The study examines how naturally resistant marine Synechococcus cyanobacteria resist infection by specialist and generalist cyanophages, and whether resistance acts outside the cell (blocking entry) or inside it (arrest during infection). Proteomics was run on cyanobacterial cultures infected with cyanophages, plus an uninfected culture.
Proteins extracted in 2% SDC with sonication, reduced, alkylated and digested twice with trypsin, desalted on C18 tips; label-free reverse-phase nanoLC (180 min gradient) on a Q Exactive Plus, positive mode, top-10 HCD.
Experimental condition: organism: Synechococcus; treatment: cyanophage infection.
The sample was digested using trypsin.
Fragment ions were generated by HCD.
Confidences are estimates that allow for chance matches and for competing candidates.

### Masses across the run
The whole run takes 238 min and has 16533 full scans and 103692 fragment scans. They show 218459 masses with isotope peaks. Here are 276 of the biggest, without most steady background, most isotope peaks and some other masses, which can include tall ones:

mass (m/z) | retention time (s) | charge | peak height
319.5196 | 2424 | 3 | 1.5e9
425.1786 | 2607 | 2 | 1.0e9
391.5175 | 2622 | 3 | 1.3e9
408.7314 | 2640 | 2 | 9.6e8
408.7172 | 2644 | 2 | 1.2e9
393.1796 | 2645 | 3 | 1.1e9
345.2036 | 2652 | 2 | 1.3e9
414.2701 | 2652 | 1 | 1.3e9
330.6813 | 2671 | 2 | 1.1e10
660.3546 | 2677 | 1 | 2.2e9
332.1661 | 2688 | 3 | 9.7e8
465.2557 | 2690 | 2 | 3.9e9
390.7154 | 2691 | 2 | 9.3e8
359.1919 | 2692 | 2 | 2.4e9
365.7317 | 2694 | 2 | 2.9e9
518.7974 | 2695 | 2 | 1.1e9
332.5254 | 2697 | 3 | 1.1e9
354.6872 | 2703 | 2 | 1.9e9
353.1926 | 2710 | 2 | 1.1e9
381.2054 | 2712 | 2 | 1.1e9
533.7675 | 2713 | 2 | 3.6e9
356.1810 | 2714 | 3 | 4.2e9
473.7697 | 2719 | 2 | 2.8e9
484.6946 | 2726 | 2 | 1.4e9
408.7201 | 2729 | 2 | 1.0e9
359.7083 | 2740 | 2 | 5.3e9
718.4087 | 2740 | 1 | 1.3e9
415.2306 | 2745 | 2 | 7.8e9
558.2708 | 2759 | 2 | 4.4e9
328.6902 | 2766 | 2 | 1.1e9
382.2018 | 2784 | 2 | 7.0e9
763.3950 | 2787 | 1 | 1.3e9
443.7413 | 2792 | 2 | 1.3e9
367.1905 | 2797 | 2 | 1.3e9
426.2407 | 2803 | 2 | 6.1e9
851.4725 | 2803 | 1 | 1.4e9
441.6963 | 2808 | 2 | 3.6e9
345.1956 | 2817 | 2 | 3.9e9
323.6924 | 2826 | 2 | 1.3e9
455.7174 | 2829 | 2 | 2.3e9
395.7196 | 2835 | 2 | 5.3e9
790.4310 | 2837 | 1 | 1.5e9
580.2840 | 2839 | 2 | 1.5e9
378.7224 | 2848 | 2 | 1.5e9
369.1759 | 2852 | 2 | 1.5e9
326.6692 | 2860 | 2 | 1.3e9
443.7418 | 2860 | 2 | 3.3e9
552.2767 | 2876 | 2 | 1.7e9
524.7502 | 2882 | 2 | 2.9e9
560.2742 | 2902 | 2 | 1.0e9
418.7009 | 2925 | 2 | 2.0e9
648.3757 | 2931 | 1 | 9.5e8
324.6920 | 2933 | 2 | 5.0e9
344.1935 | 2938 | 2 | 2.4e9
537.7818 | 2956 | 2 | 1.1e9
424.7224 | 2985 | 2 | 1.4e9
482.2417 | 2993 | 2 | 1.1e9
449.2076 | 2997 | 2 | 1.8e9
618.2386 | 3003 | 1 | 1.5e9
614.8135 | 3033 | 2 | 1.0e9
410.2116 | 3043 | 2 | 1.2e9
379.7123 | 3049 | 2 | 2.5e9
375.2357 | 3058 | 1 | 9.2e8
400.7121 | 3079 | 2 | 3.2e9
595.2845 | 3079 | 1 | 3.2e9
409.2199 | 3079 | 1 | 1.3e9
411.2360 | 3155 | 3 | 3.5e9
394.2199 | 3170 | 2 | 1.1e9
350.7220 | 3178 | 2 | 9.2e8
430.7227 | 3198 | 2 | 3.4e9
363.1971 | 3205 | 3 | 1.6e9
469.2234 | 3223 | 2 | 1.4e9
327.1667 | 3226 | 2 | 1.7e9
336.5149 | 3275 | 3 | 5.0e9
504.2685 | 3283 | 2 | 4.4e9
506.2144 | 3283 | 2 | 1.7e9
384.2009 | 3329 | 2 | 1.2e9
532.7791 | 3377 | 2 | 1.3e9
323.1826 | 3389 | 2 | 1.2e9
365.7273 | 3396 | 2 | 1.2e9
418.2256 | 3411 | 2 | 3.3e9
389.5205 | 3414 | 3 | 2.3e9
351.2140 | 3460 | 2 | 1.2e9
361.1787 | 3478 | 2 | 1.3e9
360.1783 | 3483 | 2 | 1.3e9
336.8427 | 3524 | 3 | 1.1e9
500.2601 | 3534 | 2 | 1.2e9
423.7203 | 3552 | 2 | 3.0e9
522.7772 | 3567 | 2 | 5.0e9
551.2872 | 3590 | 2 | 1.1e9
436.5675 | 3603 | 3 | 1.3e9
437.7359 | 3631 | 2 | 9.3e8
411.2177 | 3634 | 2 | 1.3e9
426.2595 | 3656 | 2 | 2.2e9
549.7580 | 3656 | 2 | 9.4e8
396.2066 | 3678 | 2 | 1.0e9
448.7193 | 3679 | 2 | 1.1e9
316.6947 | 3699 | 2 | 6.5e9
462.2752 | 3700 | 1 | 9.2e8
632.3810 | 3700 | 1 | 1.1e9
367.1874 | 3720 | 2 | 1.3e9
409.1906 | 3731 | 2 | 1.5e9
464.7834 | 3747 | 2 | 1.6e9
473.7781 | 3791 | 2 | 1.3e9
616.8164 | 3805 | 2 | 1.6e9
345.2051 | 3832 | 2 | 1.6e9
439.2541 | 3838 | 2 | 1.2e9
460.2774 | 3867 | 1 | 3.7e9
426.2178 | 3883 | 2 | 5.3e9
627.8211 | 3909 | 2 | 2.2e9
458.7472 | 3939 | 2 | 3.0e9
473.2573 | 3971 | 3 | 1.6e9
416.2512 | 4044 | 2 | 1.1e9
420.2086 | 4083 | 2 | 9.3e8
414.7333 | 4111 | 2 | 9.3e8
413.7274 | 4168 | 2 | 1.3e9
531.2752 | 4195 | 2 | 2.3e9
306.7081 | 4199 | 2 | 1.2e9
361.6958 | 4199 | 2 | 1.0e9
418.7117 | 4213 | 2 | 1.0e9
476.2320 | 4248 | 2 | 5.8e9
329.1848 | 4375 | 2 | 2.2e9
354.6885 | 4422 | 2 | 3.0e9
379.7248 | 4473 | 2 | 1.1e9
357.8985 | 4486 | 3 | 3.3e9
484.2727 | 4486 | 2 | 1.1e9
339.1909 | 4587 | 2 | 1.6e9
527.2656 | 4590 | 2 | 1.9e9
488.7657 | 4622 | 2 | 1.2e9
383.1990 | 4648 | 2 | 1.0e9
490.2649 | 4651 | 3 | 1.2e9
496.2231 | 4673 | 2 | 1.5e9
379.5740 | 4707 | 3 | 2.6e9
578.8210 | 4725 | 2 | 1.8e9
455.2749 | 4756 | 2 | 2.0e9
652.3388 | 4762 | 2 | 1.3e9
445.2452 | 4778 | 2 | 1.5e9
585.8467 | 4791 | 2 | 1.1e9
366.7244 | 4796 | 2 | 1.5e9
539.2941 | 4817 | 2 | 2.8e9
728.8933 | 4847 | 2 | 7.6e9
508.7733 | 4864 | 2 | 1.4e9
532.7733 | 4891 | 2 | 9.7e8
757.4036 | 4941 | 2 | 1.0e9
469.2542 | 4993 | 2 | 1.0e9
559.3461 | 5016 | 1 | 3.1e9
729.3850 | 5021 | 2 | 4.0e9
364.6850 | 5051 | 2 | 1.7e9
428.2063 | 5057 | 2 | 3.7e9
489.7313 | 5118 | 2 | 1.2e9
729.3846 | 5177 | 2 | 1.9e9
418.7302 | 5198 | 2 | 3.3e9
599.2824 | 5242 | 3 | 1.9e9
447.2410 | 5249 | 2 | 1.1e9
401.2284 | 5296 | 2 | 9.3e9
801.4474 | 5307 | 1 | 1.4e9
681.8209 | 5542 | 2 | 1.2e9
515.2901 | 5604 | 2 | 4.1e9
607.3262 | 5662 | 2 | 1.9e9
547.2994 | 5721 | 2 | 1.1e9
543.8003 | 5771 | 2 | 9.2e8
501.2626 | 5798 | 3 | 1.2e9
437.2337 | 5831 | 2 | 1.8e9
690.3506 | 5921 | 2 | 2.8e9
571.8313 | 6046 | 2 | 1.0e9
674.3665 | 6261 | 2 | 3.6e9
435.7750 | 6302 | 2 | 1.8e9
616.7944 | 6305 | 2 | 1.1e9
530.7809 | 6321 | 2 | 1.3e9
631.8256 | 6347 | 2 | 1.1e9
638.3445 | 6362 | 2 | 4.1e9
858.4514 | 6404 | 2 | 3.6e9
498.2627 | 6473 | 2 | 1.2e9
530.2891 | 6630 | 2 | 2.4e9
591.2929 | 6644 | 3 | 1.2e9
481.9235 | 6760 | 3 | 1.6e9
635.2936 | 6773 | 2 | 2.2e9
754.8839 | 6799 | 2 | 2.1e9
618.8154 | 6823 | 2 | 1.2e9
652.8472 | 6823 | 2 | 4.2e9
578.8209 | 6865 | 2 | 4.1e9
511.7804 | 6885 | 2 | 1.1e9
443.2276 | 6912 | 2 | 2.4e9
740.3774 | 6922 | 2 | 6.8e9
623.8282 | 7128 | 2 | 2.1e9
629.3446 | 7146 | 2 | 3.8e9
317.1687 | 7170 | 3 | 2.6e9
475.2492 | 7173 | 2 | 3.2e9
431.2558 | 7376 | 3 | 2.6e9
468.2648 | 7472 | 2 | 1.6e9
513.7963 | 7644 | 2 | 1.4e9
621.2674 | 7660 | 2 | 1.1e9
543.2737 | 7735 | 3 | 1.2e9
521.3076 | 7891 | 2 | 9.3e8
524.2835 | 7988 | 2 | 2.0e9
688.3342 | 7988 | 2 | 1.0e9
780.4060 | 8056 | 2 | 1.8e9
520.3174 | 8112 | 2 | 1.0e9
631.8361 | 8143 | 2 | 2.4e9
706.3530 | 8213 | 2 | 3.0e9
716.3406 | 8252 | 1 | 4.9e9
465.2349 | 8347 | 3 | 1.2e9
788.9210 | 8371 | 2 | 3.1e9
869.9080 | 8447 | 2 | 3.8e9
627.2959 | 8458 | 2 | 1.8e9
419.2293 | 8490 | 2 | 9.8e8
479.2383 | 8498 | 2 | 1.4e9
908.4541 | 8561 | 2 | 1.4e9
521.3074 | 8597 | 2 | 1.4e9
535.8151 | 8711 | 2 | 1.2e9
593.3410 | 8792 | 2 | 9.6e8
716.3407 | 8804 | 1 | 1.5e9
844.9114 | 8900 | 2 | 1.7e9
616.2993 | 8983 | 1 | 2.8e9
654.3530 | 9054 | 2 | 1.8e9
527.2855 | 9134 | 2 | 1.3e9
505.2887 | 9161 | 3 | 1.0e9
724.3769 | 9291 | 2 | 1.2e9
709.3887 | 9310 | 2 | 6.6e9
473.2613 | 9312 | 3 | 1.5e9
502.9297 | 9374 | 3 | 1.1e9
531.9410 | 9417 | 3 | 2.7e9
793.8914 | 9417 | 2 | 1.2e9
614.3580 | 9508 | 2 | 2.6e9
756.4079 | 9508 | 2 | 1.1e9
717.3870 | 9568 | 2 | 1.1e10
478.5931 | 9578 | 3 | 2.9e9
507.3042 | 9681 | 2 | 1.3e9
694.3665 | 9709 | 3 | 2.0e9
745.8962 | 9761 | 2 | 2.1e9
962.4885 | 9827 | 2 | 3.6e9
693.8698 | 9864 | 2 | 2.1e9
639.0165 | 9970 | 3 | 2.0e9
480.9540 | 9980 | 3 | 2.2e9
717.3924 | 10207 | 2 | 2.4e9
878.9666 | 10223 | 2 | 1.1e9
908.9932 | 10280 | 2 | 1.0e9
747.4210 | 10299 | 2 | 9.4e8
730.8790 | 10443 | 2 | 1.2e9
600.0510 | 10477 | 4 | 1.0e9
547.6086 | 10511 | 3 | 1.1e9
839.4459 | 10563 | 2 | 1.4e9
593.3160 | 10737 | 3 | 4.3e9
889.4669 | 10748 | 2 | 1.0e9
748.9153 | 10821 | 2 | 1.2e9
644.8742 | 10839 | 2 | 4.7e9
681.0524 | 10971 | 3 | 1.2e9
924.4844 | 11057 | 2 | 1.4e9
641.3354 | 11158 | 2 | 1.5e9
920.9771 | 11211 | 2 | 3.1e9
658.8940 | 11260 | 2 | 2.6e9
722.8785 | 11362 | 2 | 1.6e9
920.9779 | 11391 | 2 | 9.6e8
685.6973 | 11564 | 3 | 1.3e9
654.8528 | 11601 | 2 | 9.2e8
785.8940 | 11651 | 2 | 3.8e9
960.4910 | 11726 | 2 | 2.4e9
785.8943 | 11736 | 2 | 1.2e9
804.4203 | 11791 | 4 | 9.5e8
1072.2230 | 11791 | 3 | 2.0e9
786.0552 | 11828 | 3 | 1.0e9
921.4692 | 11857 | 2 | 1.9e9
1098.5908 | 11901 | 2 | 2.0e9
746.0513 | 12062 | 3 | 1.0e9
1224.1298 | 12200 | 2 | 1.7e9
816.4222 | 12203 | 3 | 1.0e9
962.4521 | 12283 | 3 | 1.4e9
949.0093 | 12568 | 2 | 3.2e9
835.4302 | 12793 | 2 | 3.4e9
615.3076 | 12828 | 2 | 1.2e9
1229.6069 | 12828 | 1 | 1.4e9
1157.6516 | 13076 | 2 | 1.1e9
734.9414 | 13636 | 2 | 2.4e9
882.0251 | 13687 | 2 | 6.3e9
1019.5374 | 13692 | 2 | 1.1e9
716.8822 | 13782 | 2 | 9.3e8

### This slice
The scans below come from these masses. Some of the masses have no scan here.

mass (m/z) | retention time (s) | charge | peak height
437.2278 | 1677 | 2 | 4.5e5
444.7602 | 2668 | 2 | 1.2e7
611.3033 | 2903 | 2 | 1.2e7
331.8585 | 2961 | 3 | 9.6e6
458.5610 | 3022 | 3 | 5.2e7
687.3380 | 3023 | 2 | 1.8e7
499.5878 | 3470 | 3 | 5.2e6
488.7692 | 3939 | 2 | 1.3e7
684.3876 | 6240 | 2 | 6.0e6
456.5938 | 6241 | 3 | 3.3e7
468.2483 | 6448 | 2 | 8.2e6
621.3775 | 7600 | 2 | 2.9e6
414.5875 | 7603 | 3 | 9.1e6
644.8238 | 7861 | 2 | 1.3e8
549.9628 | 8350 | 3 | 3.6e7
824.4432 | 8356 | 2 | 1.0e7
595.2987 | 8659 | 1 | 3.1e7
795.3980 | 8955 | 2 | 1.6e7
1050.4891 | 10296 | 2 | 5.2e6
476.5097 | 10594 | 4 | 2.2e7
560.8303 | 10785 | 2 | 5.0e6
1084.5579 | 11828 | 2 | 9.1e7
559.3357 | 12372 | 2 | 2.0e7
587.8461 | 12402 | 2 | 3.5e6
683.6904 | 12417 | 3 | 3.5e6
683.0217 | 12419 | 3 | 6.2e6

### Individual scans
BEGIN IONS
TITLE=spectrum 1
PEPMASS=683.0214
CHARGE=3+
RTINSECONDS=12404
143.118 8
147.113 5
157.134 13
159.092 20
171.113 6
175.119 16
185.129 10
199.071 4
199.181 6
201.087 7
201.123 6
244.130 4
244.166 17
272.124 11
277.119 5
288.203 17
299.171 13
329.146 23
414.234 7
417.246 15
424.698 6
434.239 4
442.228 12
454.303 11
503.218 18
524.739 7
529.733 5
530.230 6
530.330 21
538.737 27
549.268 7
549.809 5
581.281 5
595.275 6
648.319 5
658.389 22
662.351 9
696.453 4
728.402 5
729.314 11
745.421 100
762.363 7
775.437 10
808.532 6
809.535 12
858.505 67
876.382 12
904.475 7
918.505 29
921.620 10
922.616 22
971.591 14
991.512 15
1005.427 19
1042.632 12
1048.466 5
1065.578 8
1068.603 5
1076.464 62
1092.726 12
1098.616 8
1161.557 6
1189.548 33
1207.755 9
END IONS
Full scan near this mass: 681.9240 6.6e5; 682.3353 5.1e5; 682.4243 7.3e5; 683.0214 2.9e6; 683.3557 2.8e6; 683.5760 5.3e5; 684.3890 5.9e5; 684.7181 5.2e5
Ion assignments:
y1 +R 175.119
y2 +I 288.203
y3 +E 417.246
y4 +L 530.330
y5 +Q 658.389
y6 +S 745.421
y7 +L 858.505
y8 +I 971.591
y9 +A 1042.632
b2 +AE 201.087
b6 729.314
b7 +F 876.382
b8 +E 1005.427
b8^2 503.218
b9 +A 1076.464
b9^2 538.737
b10 +I 1189.548
b10^2 595.275
b9-18^2 529.733
a9 1048.466
a10 1161.557
int AI-28 157.134
int AI 185.129
int LS 201.123
int FE 277.119
b9-18^2 isotope 530.230
Rank 1: AEDREQFEAILSQLEIR, probability 99%
Apparently also in the isolation window: EGWSELLDTWK, 2+, precursor 682.33. Ions: y1 147.113, y3 434.239, y4 549.268, y5 662.351, y6 775.437, y7 904.475, y8 991.512

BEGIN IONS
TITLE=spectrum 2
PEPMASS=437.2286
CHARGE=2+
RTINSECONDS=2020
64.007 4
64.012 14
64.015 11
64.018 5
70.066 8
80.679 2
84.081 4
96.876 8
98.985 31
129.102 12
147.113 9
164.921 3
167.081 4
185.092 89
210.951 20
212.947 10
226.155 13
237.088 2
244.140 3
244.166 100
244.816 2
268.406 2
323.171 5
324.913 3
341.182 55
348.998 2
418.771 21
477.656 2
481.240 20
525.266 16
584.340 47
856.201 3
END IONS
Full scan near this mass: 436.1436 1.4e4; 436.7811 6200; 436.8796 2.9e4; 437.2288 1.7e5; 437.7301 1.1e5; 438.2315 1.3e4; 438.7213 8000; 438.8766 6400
Ion assignments: no ion series assigned
Rank 1: unassigned

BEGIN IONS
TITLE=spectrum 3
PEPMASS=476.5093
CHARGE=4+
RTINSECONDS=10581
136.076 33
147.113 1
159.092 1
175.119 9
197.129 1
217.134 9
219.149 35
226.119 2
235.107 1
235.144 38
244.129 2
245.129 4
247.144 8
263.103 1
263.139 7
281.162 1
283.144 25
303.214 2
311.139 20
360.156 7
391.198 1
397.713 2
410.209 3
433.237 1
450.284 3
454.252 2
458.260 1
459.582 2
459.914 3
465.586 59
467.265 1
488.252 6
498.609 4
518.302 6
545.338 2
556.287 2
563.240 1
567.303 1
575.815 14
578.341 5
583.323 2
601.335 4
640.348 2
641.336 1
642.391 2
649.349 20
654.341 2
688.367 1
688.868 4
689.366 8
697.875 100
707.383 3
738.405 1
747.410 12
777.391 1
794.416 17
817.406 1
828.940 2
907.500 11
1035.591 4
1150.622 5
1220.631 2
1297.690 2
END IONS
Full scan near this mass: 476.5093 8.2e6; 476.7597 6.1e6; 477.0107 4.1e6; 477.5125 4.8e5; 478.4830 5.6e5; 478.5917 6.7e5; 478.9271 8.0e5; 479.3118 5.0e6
Ion assignments:
y1 +R 175.119
y2 +K 303.214
y3 +F 450.284
y4 +Q 578.341
y5 +E 707.383
y6 +S 794.416
y6^2 397.713
y7 +L 907.500
y7^2 454.252
y8 +K 1035.591
y8^2 518.302
y9 +D 1150.622
y9^2 575.815
y10 +F 1297.690
y10^2 649.349
y10^3 433.237
y11^2 +P 697.875
y11^3 465.586
y12^2 +V 747.410
y12^3 498.609
y13^2 +Y 828.940
b2 +VF 247.144
b3 +Y 410.209
y3-17^2 217.134
y4-17^2 281.162
y5-18 689.366
y6-17 777.391
y9-17^2 567.303
y10-18^2 640.348
y11-18^2 688.868
y12-18^2 738.405
b11-18^2 654.341
a2 219.149
int VP 197.129
int FD-28 235.107
int YV-28 235.144
int DK 244.129
int PF 245.129
int FD 263.103
int YV 263.139
int FY-28 283.144
int FY 311.139
int PFD 360.156
int FDK 391.198
int KLSE 458.260
int PFDK 488.252
int PFDKL 601.335
int PFDKLS 688.367
immonium Y 136.076
Rank 1: VFYVPFDKLSEQFKR, probability 99%

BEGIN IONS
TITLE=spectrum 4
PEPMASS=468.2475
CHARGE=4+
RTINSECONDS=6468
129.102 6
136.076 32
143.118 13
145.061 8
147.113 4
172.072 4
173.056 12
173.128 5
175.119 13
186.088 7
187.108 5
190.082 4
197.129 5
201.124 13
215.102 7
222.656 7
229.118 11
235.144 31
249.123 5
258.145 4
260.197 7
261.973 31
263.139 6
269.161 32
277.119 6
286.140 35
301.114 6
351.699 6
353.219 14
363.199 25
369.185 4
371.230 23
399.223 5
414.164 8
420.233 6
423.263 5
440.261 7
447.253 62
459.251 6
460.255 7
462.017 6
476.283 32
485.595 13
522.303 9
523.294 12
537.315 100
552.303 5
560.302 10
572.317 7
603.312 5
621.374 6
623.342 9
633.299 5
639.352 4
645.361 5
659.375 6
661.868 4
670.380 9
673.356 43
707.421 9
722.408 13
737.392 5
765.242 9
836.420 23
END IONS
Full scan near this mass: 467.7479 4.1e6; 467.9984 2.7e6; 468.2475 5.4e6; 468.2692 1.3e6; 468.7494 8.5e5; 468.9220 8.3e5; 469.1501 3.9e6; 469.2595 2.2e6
Ion assignments:
y1 +R 175.119
y3^2 +IR 222.656
y5^2 +EE 351.699
y9^2 572.317
y11^2 +PV 670.380
y11^3 447.253
y12^3 +D 485.595
y13^3 +L 523.294
b2 +DG 173.056
b3 +Q 301.114
y11-17^2 661.868
a2 145.061
Rank 1: DGQLDPVIGRDEEIRR via the M+2 peak, probability 99%

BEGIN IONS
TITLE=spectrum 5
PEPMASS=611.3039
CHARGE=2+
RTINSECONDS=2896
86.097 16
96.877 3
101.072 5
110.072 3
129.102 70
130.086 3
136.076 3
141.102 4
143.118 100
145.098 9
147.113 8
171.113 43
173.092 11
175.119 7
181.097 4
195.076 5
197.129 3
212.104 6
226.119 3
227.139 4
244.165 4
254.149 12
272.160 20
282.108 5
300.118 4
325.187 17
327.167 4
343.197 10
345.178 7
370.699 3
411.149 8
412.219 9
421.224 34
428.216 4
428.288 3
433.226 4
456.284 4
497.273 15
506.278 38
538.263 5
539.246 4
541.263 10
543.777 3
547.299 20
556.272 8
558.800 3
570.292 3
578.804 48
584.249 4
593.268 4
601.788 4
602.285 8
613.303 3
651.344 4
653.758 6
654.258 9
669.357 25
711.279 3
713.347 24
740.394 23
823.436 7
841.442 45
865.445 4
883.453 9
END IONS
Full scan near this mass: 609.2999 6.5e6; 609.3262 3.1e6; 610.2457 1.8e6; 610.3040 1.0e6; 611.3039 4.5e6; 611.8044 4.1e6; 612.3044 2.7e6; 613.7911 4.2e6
Ion assignments: no ion series assigned
Rank 1: no peptide assigned

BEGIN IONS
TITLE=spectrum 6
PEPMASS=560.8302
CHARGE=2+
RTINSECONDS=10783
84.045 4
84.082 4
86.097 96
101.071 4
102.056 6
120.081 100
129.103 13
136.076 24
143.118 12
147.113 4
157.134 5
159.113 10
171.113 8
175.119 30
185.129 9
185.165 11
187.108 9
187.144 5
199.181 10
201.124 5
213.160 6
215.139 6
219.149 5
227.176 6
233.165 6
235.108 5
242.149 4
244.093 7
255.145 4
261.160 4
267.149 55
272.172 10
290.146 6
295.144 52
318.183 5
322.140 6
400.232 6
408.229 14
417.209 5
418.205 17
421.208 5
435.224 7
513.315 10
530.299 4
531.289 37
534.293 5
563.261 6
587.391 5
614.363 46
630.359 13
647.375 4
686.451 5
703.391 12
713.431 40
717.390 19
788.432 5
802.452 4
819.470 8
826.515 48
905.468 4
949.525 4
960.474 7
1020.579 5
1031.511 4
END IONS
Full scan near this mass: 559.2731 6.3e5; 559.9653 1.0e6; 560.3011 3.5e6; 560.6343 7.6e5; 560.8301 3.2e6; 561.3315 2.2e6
Ion assignments:
y1 +R 175.119
y2 +P 272.172
y3 +Q 400.232
y4 +L 513.315
y5 +T 614.363
y6 +V 713.431
y7 +L 826.515
b2 +FF 295.144
b3 +L 408.229
y2-17 255.145
a2 267.149
int LV-28 185.165
int TL-28 187.144
int VT 201.124
int LV 213.160
int TL 215.139
int FL-28 233.165
int LQ 242.149
int FL 261.160
immonium Q-17 84.045
immonium L/I 86.097
immonium Q 101.071
immonium F 120.081
Rank 1: FFLVTLQPR, probability 99%

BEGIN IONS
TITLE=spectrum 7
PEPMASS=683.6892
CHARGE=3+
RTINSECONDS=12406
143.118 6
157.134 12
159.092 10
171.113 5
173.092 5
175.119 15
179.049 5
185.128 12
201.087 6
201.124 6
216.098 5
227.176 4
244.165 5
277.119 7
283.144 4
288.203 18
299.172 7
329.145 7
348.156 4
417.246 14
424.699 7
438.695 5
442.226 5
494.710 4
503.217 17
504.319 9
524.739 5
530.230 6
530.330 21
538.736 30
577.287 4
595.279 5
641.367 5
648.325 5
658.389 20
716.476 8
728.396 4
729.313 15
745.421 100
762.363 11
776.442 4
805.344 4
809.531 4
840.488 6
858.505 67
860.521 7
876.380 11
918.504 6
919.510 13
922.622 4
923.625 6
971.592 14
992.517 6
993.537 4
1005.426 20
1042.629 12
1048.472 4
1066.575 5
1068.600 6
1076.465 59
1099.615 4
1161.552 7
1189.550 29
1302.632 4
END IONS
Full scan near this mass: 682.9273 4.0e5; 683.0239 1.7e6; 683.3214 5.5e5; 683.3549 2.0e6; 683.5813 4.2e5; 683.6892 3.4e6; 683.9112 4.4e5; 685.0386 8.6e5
Ion assignments:
y1 +R 175.119
y2 +I 288.203
y3 +E 417.246
y4 +L 530.330
y5 +Q 658.389
y6 +S 745.421
y7 +L 858.505
y8 +I 971.592
y9 +A 1042.629
b2 +AE 201.087
b6 729.313
b7 +F 876.380
b7^2 438.695
b8 +E 1005.426
b8^2 503.217
b9 +A 1076.465
b9^2 538.736
b10 +I 1189.550
b10^2 595.279
b11 +L 1302.632
y5-17 641.367
y6-17 728.396
y7-18 840.488
a2 173.092
a9 1048.472
a10 1161.552
int AI-28 157.134
int AI 185.128
int LS 201.124
int SQ 216.098
int IL 227.176
int FE 277.119
int FEA 348.156
Rank 1: AEDREQFEAILSQLEIR via the M+2 peak, probability 99%

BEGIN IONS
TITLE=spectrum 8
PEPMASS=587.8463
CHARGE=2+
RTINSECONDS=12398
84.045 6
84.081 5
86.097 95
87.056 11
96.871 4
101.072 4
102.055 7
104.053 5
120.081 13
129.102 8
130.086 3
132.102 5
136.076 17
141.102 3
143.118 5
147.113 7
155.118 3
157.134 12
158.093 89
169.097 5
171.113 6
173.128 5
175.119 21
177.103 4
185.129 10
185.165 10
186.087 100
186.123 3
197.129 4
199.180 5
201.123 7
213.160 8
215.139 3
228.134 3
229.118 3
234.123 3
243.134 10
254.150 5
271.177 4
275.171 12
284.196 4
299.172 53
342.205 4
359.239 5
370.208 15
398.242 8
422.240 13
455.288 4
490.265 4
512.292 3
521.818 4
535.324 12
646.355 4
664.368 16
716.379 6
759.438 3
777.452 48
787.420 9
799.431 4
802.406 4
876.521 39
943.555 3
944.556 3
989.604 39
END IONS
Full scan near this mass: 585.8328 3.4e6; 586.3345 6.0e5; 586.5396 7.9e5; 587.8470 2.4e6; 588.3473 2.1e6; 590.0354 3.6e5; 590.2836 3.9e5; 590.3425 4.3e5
Ion assignments:
y1 +K 147.113
y3 +GA 275.171
y4 +F 422.240
y5 +L 535.324
y6 +E 664.368
y7 +L 777.452
y8 +V 876.521
y9 +L 989.604
b2 +(cam)-GA 186.087
b3 +L 299.172
b4 +V 398.242
y1-18 129.102
y1-17 130.086
y2-17 201.123
y6-18 646.355
y7-18 759.438
y10-18^2 521.818
a1 87.056
a2 158.093
a3 271.177
int AL-28 157.134
int AL 185.129
int LV-28 185.165
int LV 213.160
int LE-28 215.139
int LE 243.134
int ALV 284.196
int VLE 342.205
int LVLE 455.288
immonium E-18 84.045
immonium K-17 84.081
immonium L/I 86.097
immonium E 102.055
immonium F 120.081
Rank 1: (cam)-GALVLELFGAK, probability 70%

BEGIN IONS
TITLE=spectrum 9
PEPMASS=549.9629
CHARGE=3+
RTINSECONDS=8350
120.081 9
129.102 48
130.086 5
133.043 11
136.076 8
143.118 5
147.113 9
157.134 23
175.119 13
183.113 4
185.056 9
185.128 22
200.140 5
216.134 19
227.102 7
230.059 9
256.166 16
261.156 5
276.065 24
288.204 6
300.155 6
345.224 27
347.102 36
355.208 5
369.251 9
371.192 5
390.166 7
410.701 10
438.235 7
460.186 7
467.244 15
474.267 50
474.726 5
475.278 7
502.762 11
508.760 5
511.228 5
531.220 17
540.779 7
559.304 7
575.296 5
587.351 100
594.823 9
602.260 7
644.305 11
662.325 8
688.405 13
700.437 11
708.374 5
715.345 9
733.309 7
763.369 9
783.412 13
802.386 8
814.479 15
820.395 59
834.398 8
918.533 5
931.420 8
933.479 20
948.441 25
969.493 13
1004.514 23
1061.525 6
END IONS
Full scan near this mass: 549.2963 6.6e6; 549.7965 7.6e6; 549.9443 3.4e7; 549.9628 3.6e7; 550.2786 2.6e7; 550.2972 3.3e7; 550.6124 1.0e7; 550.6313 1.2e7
Ion assignments:
y1 +R 175.119
y2 +L 288.204
y3 +G 345.224
y4 +E 474.267
y5 +L 587.351
y6 +I 700.437
y7 +N 814.479
b2 +SK 216.134
b7 834.398
b8 +N 948.441
b8^2 474.726
b9 +I 1061.525
y10-18^2 594.823
b8-17 931.420
int LEG 300.155
int PEY 390.166
immonium Y 136.076
Rank 1: SKPEYTQNILEGLR, probability 99%
Apparently also in the isolation window: C(cam)DALAIAIGTSHGAYK, 3+, precursor 549.94. Ions: y1 147.113, b2 276.065, b3 347.102, y4 438.235, b4 460.186, b5 531.220, y5 575.296, b6 644.305, y6 662.325, b7 715.345, y7 763.369, y8 820.395, y9 933.479, y10 1004.514

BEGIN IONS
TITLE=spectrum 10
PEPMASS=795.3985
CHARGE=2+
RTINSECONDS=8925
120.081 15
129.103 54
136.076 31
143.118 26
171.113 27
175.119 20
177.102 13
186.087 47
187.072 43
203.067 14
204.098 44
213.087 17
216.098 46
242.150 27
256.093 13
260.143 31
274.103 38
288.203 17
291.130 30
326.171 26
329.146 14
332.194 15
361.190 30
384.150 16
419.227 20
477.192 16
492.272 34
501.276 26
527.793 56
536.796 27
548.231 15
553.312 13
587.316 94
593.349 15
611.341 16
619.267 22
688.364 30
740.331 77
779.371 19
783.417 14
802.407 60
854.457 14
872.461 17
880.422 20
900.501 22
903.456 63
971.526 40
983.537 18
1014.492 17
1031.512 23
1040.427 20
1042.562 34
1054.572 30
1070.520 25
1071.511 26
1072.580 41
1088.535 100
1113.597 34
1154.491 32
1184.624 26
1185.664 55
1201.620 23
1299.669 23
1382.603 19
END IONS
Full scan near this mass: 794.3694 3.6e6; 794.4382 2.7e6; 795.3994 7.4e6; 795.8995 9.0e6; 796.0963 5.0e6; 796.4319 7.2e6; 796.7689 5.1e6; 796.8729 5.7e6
Ion assignments:
y2 +QG 204.098
y3 +S 291.130
y5 +AD 477.192
y6 +A 548.231
y7 +A 619.267
b2 +MK 260.143
b3 +T 361.190
b8 872.461
b9 +V 971.526
b10 +A 1042.562
b11 +A 1113.597
b12 +A 1184.624
b13 +D 1299.669
y2-18 186.087
y2-17 187.072
y3-17 274.103
b5-18 553.312
b7-18 783.417
int AVA 242.150
int AAAD 329.146
int PLTEAV 611.341
Rank 1: MKTPLTEAVAAADSQG, probability 99%

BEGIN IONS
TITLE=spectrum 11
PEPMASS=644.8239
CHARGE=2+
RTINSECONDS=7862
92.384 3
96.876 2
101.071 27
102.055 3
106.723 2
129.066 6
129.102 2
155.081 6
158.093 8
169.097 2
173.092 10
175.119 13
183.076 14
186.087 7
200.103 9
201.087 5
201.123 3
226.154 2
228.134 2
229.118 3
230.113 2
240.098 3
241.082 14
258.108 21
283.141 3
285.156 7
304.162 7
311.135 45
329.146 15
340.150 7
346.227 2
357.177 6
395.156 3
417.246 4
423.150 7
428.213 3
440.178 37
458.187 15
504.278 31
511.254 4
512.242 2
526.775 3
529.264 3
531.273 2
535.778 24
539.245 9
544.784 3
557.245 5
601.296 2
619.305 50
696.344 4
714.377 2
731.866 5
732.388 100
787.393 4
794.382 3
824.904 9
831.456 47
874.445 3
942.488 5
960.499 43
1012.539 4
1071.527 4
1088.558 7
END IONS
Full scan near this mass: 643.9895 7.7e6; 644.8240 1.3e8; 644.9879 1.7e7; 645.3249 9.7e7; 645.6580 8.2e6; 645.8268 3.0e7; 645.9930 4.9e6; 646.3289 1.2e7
Ion assignments:
y1 +R 175.119
y2 +E 304.162
y3 +L 417.246
y4 +S 504.278
y5 +D 619.305
y6 +L 732.388
y7 +V 831.456
y8 +E 960.499
y9 +Q 1088.558
y9^2 544.784
b2 +EA 201.087
b3 +Q 329.146
b4 +E 458.187
y1-17 158.093
y5-18 601.296
y6-18 714.377
y8-18 942.488
y9-17 1071.527
y9-18^2 535.778
b2-18 183.076
b3-18 311.135
b4-18 440.178
b5-18 539.245
a1 102.055
a2 173.092
int AQ 200.103
int SL 201.123
int EV 229.118
int QE-28 230.113
int QE-18 240.098
int QE 258.108
int QEV 357.177
int AQEV 428.213
immonium Q 101.071
Rank 1: EAQEVLDSLER, probability 99%

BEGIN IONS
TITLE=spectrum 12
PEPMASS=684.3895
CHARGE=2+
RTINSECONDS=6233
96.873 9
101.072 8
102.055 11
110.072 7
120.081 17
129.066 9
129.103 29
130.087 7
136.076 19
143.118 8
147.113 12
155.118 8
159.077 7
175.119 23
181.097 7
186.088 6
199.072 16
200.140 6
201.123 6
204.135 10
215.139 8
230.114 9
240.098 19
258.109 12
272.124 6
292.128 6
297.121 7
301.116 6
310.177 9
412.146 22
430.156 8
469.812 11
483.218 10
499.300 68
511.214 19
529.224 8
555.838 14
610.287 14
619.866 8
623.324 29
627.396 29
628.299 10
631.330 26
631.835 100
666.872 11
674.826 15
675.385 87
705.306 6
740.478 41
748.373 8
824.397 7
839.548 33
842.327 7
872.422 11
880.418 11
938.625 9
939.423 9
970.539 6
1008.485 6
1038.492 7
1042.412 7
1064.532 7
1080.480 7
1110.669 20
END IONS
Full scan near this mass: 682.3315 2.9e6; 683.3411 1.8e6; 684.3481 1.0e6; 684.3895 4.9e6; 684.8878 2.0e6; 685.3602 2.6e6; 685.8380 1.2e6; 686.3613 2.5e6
Ion assignments:
y1 +R 175.119
y5 499.300
y6 +K 627.396
y7 +L 740.478
y8 +V 839.548
y9 +V 938.625
y9^2 469.812
y11 +GD 1110.669
y11^2 555.838
y12^2 +Q 619.866
b2 +EQ 258.109
b4 +GD 430.156
b5 +V 529.224
b6 +V 628.299
b2-18 240.098
b3-18 297.121
b4-18 412.146
b5-18 511.214
b6-18 610.287
a1 102.055
a2 230.114
precursor-18^2 675.385
int QG 186.088
int GDV 272.124
int QGD 301.116
immonium Q 101.072
Rank 1: EQGDVVLKPLGGR, probability 99%

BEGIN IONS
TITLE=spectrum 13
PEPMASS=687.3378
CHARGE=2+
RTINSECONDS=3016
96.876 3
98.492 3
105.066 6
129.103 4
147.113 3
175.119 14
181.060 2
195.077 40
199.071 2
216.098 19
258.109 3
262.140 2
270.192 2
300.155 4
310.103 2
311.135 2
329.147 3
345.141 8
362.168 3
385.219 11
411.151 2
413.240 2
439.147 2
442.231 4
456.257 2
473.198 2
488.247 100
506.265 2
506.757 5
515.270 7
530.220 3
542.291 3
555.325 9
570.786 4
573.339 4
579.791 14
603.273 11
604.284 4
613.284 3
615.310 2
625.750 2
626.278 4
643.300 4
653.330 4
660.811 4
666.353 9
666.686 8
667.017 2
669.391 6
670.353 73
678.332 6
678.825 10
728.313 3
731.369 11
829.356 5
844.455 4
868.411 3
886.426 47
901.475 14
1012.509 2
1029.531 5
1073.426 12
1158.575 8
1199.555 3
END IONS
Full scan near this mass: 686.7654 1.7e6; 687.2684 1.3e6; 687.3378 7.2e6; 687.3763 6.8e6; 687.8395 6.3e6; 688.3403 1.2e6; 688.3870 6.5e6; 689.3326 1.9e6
Ion assignments:
y1 +R 175.119
y4 +PSE 488.247
y5 +D 603.273
y6 +K 731.369
y7 +L 844.455
y8 +G 901.475
y9 +Q 1029.531
y9^2 515.270
y10 +E 1158.575
y10^2 579.791
b2 +SQ 216.098
b3 +E 345.141
b4 +Q 473.198
b5 +G 530.220
b6 +L 643.300
b8 +KD 886.426
b11 +PSE 1199.555
y8-18^2 442.231
y9-17 1012.509
y9-18^2 506.265
y9-17^2 506.757
y10-18^2 570.786
b2-17 199.071
b6-17 626.278
b8-18 868.411
a6 615.310
precursor-18^2 678.332
precursor-17^2 678.825
int QE 258.109
Rank 1: SQEQGLKDPSER, probability 99%

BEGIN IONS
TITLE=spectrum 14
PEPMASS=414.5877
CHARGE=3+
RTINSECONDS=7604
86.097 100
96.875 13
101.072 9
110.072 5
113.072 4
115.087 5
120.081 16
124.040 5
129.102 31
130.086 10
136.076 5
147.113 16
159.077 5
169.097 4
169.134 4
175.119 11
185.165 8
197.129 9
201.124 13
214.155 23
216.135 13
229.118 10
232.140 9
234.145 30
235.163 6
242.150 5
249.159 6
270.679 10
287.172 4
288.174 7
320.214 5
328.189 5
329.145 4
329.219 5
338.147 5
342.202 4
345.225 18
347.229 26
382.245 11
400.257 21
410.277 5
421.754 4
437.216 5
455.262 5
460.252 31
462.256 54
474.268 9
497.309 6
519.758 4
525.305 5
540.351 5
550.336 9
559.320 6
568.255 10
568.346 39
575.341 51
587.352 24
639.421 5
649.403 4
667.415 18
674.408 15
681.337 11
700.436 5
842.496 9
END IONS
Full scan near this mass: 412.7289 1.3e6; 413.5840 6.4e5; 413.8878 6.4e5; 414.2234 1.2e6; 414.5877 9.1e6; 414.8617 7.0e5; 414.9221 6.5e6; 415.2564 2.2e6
Ion assignments:
y1 +K 147.113
y2 +S 234.145
y3 +L 347.229
y4 +D 462.256
y5 +I 575.341
y5^2 288.174
y6 +V 674.408
y8 +PA 842.496
y8^2 421.754
b2 +AS 159.077
b3 +K 287.172
b4 +L 400.257
b5 +P 497.309
b5^2 249.159
b6 +A 568.346
b7 +V 667.415
y1-18 129.102
y1-17 130.086
y2-18 216.135
y3-18 329.219
b4-18 382.245
b6-18 550.336
b7-18 649.403
a6 540.351
a7 639.421
int PA 169.097
int LS 201.124
int ID 229.118
int VID 328.189
int IDL 342.202
int KLPA 410.277
immonium L/I 86.097
Rank 1: ASKLPAVIDLSK, probability 99%

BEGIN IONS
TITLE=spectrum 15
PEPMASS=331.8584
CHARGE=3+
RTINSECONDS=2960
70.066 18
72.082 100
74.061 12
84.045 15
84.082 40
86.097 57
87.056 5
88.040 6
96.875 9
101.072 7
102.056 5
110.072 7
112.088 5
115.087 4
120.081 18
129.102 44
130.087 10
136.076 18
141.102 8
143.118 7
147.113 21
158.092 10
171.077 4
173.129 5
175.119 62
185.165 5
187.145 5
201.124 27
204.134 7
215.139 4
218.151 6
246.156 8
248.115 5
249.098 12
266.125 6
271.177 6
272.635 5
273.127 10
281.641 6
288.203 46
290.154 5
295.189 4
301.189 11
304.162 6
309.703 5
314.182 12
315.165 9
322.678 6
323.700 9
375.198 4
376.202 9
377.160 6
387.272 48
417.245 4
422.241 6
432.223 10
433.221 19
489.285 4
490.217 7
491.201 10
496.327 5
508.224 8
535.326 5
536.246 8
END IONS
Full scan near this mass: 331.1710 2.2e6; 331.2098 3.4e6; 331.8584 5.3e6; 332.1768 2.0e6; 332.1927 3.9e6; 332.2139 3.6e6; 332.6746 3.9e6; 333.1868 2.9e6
Ion assignments:
y1 +R 175.119
y2 +I 288.203
y3 +V 387.272
b2 +QH 266.125
b4 +QN 508.224
y1-17 158.092
y2-17 271.177
b2-18 248.115
b2-17 249.098
b3-17 377.160
b4-18 490.217
b4-17 491.201
a1 101.072
immonium V 72.082
immonium Q-17 84.045
immonium L/I 86.097
immonium N 87.056
immonium H 110.072
immonium R-17 112.088
Rank 1: QHQNVVIR, probability 99%

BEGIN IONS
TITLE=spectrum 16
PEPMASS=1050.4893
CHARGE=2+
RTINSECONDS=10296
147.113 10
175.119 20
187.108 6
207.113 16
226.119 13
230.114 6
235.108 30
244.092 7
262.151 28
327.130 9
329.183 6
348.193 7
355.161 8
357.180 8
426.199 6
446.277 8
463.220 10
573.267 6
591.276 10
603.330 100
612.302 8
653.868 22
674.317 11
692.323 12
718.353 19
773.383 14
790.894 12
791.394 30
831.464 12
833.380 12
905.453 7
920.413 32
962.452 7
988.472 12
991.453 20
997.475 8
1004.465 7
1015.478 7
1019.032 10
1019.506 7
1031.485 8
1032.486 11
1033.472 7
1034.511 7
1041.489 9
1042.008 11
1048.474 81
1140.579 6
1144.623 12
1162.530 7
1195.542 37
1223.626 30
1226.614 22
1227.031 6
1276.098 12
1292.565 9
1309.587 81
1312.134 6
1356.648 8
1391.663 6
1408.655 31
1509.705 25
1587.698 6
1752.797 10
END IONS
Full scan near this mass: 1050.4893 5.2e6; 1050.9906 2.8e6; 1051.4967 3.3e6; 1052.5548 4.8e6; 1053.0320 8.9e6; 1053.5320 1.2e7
Ion assignments:
y1 +R 175.119
y2 +S 262.151
y5 +PMI 603.330
y6 +D 718.353
y7 +D 833.380
y8 +S 920.413
y9 +A 991.453
y10 +G 1048.474
y11 +F 1195.542
y12 +N 1309.587
y13 +V 1408.655
y14 +T 1509.705
y16 +DQ 1752.797
b2 +AY 235.108
b3 +L 348.193
b4 +D 463.220
b5 +Q 591.276
b6 +T 692.323
b7 +V 791.394
y12-17 1292.565
b5-18 573.267
b6-18 674.317
b7-18 773.383
a2 207.113
precursor-18^2 1041.489
int QT 230.114
int DQ 244.092
int QTV 329.183
int LDQ 357.180
Rank 1: AYLDQTVNFGASDDPMISR, probability 99%

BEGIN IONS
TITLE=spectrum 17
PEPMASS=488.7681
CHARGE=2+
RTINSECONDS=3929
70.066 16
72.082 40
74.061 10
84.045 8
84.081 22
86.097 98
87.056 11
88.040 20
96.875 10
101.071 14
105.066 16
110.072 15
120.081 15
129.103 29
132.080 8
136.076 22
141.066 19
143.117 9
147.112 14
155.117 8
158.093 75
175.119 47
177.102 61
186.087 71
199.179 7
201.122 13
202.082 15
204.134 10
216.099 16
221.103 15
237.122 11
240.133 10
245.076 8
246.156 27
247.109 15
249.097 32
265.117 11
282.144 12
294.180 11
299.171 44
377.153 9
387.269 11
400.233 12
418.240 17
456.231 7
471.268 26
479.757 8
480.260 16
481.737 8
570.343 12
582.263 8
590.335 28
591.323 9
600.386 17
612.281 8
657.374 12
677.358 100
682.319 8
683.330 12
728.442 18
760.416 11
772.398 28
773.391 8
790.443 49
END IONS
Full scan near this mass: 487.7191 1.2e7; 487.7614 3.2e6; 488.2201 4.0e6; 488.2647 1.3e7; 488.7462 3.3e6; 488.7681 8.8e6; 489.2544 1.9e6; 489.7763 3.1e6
Ion assignments:
y1 +R 175.119
y2 +A 246.156
y4 +AT 418.240
y7 +STA 677.358
y8 +L 790.443
b2 +NA 186.087
b3 +L 299.171
y4-18 400.233
y5-18 471.268
b3-17 282.144
a1 87.056
a2 158.093
precursor-17^2 479.757
int LS 201.122
immonium T 74.061
immonium L/I 86.097
precursor-17^2 isotope 480.260
Rank 1: NALSTAATAR via the M+1 peak, probability 80% or (pyro)-QHQNVVIR, probability 15%

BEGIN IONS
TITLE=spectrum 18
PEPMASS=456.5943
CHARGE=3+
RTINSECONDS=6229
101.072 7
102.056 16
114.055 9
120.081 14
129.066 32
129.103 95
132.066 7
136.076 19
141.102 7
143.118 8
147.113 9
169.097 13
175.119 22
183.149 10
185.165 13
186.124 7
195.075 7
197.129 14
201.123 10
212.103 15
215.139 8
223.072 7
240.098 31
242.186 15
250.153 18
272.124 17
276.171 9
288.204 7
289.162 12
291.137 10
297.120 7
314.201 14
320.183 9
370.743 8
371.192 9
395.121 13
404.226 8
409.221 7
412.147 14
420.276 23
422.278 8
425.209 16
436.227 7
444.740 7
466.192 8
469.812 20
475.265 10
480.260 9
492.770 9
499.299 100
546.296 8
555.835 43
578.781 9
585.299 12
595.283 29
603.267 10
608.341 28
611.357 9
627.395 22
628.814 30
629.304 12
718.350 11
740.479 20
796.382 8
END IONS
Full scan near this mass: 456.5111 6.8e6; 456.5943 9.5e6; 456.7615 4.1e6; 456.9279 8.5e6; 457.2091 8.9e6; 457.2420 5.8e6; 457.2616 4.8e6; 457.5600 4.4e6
Same neutral mass as scan 12, at another charge and at about the same time. The peaks in common include scan 12's y1, y5, y6, y7, y9^2 and y11^2.
Ion assignments:
y1 +R 175.119
y3 +GG 289.162
y5 +PL 499.299
y5^2 250.153
y6 +K 627.395
y6^2 314.201
y7 +L 740.479
y7^2 370.743
y8^2 +V 420.276
y9^2 +V 469.812
y11^2 +GD 555.835
y12-17^2 611.357
b2-18 240.098
b3-18 297.120
b4-18 412.147
a1 102.056
int GDV 272.124
int GDVV 371.192
immonium Q 101.072
Rank 1: EQGDVVLKPLGGR, probability 99%

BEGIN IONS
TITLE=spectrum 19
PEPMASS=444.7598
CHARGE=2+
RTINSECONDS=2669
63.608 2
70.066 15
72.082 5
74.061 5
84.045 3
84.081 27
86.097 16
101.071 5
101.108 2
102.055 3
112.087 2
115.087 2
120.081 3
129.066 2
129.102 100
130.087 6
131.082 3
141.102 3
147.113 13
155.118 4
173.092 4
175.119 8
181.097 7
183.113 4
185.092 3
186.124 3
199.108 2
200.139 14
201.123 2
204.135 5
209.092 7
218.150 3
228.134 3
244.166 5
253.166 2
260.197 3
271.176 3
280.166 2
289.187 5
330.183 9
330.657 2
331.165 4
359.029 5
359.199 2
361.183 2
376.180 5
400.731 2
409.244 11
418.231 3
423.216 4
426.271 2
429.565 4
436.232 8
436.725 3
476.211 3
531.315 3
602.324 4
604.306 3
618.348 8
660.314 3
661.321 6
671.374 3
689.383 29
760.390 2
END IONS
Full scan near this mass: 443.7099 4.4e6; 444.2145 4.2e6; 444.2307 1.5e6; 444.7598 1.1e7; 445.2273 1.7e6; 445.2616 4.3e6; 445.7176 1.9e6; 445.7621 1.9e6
Ion assignments:
y1 +K 147.113
y2 +A 218.150
y3 +A 289.187
y4 +E 418.231
y5 +L 531.315
y6 +S 618.348
y7 +A 689.383
y8^2 +K 409.244
b2 +AK 200.139
b3 +A 271.176
b7 671.374
y1-18 129.102
y1-17 130.087
y2-17 201.123
y8-17^2 400.731
b2-17 183.113
b3-18 253.166
immonium E-18 84.045
immonium K-17 84.081
immonium L/I 86.097
immonium K 101.108
immonium E 102.055
Rank 1: AKASLEAAK, probability 90%

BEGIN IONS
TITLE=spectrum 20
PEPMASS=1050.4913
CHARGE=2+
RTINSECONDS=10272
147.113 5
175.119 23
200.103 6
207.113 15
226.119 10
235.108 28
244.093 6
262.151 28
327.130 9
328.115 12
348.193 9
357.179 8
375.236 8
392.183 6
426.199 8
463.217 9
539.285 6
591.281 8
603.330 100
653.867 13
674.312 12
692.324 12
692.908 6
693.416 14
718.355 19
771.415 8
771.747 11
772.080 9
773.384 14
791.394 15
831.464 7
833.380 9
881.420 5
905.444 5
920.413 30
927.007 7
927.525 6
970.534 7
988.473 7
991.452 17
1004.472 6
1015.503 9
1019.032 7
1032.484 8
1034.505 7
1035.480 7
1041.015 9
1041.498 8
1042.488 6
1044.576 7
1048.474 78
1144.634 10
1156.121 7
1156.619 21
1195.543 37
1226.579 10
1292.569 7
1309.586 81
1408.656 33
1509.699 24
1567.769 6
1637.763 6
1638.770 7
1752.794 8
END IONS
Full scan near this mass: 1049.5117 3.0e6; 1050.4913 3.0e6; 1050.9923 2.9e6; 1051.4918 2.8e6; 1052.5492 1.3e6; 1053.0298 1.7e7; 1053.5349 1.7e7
Same precursor as scan 16 and at about the same time. The peaks in common include scan 16's y8, y9, y10, y11, y12, y13, y14 and y16.
Ion assignments:
y1 +R 175.119
y2 +S 262.151
y3 +I 375.236
y5 +PM 603.330
y6 +D 718.355
y7 +D 833.380
y8 +S 920.413
y9 +A 991.452
y10 +G 1048.474
y11 +F 1195.543
y12 +N 1309.586
y13 +V 1408.656
y14 +T 1509.699
y15 +Q 1637.763
y16 +D 1752.794
b2 +AY 235.108
b3 +L 348.193
b4 +D 463.217
b5 +Q 591.281
b6 +T 692.324
b7 +V 791.394
b8 +N 905.444
y12-17 1292.569
b6-18 674.312
b7-18 773.384
b9-18 1034.505
b9-17 1035.480
a2 207.113
int DQ 244.093
int DDP 328.115
int LDQ 357.179
int YLD 392.183
y15 isotope 1638.770
Rank 1: AYLDQTVNFGASDDPMISR, probability 99%

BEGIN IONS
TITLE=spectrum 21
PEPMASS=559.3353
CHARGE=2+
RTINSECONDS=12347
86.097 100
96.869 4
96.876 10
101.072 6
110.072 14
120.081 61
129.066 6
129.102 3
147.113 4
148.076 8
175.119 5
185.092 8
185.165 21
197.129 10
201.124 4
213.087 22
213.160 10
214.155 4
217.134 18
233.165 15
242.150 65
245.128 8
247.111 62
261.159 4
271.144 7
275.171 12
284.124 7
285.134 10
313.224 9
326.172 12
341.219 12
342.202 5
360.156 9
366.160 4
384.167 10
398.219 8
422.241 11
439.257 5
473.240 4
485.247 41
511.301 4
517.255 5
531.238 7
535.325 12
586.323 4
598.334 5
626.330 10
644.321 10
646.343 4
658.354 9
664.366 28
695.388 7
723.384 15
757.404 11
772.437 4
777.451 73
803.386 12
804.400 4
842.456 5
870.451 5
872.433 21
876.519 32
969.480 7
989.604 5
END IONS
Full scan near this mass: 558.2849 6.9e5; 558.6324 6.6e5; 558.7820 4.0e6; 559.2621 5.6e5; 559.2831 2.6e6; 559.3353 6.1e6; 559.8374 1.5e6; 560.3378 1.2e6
Ion assignments:
y1 +K 147.113
y3 +GA 275.171
y4 +F 422.241
y5 +L 535.325
y6 +E 664.366
y7 +L 777.451
y8 +V 876.519
y9 +L 989.604
b2 +GA 129.066
b3 +L 242.150
b4 +V 341.219
y1-18 129.102
y2-17 201.124
a2 101.072
a3 214.155
a4 313.224
int LV-28 185.165
int LV 213.160
int LF-28 233.165
int LF 261.159
int VLE 342.202
immonium L/I 86.097
immonium F 120.081
Rank 1: GALVLELFGAK, probability 99%

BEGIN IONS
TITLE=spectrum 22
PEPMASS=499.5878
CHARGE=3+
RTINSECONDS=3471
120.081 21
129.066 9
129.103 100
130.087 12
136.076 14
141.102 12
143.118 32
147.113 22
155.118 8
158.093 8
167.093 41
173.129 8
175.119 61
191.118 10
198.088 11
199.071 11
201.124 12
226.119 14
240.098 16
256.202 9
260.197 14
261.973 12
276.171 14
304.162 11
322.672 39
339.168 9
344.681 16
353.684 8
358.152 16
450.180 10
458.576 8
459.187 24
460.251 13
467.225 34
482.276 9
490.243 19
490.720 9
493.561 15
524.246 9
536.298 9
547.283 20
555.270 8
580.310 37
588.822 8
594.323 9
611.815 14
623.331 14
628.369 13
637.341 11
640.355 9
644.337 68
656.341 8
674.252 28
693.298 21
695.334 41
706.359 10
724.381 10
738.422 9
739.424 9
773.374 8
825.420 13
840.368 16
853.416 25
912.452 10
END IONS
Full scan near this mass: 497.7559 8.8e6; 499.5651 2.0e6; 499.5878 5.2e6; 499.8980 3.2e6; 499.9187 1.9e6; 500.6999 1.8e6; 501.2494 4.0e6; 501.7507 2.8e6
Ion assignments:
y1 +R 175.119
y4 +GLD 460.251
y5 +S 547.283
y6 +P 644.337
y6^2 322.672
y7 +E 773.374
b5 536.298
b6 +T 637.341
b7 +S 724.381
b8 +E 853.416
y1-17 158.093
b7-18 706.359
b7-18^2 353.684
b9-17^2 467.225
a8 825.420
Rank 1: RPPANTSEPSGLDR, probability 99%

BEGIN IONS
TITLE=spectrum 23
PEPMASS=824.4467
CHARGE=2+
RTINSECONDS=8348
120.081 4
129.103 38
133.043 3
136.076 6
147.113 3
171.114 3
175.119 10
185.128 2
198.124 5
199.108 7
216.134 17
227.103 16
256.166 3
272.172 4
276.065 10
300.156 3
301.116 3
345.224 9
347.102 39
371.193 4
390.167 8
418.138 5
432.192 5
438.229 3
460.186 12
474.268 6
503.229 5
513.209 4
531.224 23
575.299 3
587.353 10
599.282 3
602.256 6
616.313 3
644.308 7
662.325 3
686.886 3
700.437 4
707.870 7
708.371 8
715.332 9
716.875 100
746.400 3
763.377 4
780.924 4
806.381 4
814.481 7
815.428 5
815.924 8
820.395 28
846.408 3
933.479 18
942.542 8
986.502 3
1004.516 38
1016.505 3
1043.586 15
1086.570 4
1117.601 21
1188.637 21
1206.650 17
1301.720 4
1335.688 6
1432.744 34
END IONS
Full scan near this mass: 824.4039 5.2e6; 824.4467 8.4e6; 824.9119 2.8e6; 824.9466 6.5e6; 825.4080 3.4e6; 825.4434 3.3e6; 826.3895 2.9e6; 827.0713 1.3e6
Same neutral mass as scan 9, in a different charge state and at about the same time. Shared peaks include that scan's b2, y1, y3, y4, y5, y6 and y7.
Ion assignments:
y1 +R 175.119
y3 +GL 345.224
y4 +E 474.268
y5 +L 587.353
y6 +I 700.437
y7 +N 814.481
y8 +Q 942.542
y9 +T 1043.586
y10 +Y 1206.650
y11 +E 1335.688
y12 +P 1432.744
y12^2 716.875
y13^2 +K 780.924
b2 +SK 216.134
y10-18 1188.637
y12-18^2 707.870
b2-18 198.124
b2-17 199.108
precursor-18^2 815.428
precursor-17^2 815.924
int GL 171.114
int PE 227.103
int LEG 300.156
int PEY 390.167
immonium Y 136.076
y12-18^2 isotope 708.371
Rank 1: SKPEYTQNILEGLR, probability 90%
Apparently also in the isolation window: C(cam)DALAIAIGTSHGAYK, 2+, precursor 824.41. Ions: y1 147.113, b2 276.065, b3 347.102, b4 460.186, b5 531.224, b6 644.308, y6 662.325, y7 763.377, y8 820.395, y9 933.479, b10 986.502, y10 1004.516, y11 1117.601, y13 1301.720

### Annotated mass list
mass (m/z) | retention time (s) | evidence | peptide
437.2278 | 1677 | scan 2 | not assigned
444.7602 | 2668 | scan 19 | AKASLEAAK
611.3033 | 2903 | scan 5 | not assigned
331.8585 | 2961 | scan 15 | QHQNVVIR
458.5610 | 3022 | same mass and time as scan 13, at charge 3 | SQEQGLKDPSER
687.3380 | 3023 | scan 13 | SQEQGLKDPSER
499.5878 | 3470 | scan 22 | RPPANTSEPSGLDR
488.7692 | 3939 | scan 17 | NALSTAATAR via the M+1 peak (uncertain)
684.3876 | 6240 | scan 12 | EQGDVVLKPLGGR
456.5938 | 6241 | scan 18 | EQGDVVLKPLGGR
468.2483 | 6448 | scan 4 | DGQLDPVIGRDEEIRR via the M+2 peak
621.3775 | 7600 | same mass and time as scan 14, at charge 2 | ASKLPAVIDLSK
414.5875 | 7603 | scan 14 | ASKLPAVIDLSK
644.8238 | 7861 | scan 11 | EAQEVLDSLER
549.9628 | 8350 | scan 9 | SKPEYTQNILEGLR
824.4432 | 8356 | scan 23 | SKPEYTQNILEGLR
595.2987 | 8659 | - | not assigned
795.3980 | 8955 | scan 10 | MKTPLTEAVAAADSQG
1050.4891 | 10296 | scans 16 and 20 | AYLDQTVNFGASDDPMISR
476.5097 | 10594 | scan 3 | VFYVPFDKLSEQFKR
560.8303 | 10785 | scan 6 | FFLVTLQPR
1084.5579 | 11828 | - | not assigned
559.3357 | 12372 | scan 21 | GALVLELFGAK
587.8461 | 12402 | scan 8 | (cam)-GALVLELFGAK (uncertain)
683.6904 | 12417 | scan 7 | AEDREQFEAILSQLEIR via the M+2 peak
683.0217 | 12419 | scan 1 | AEDREQFEAILSQLEIR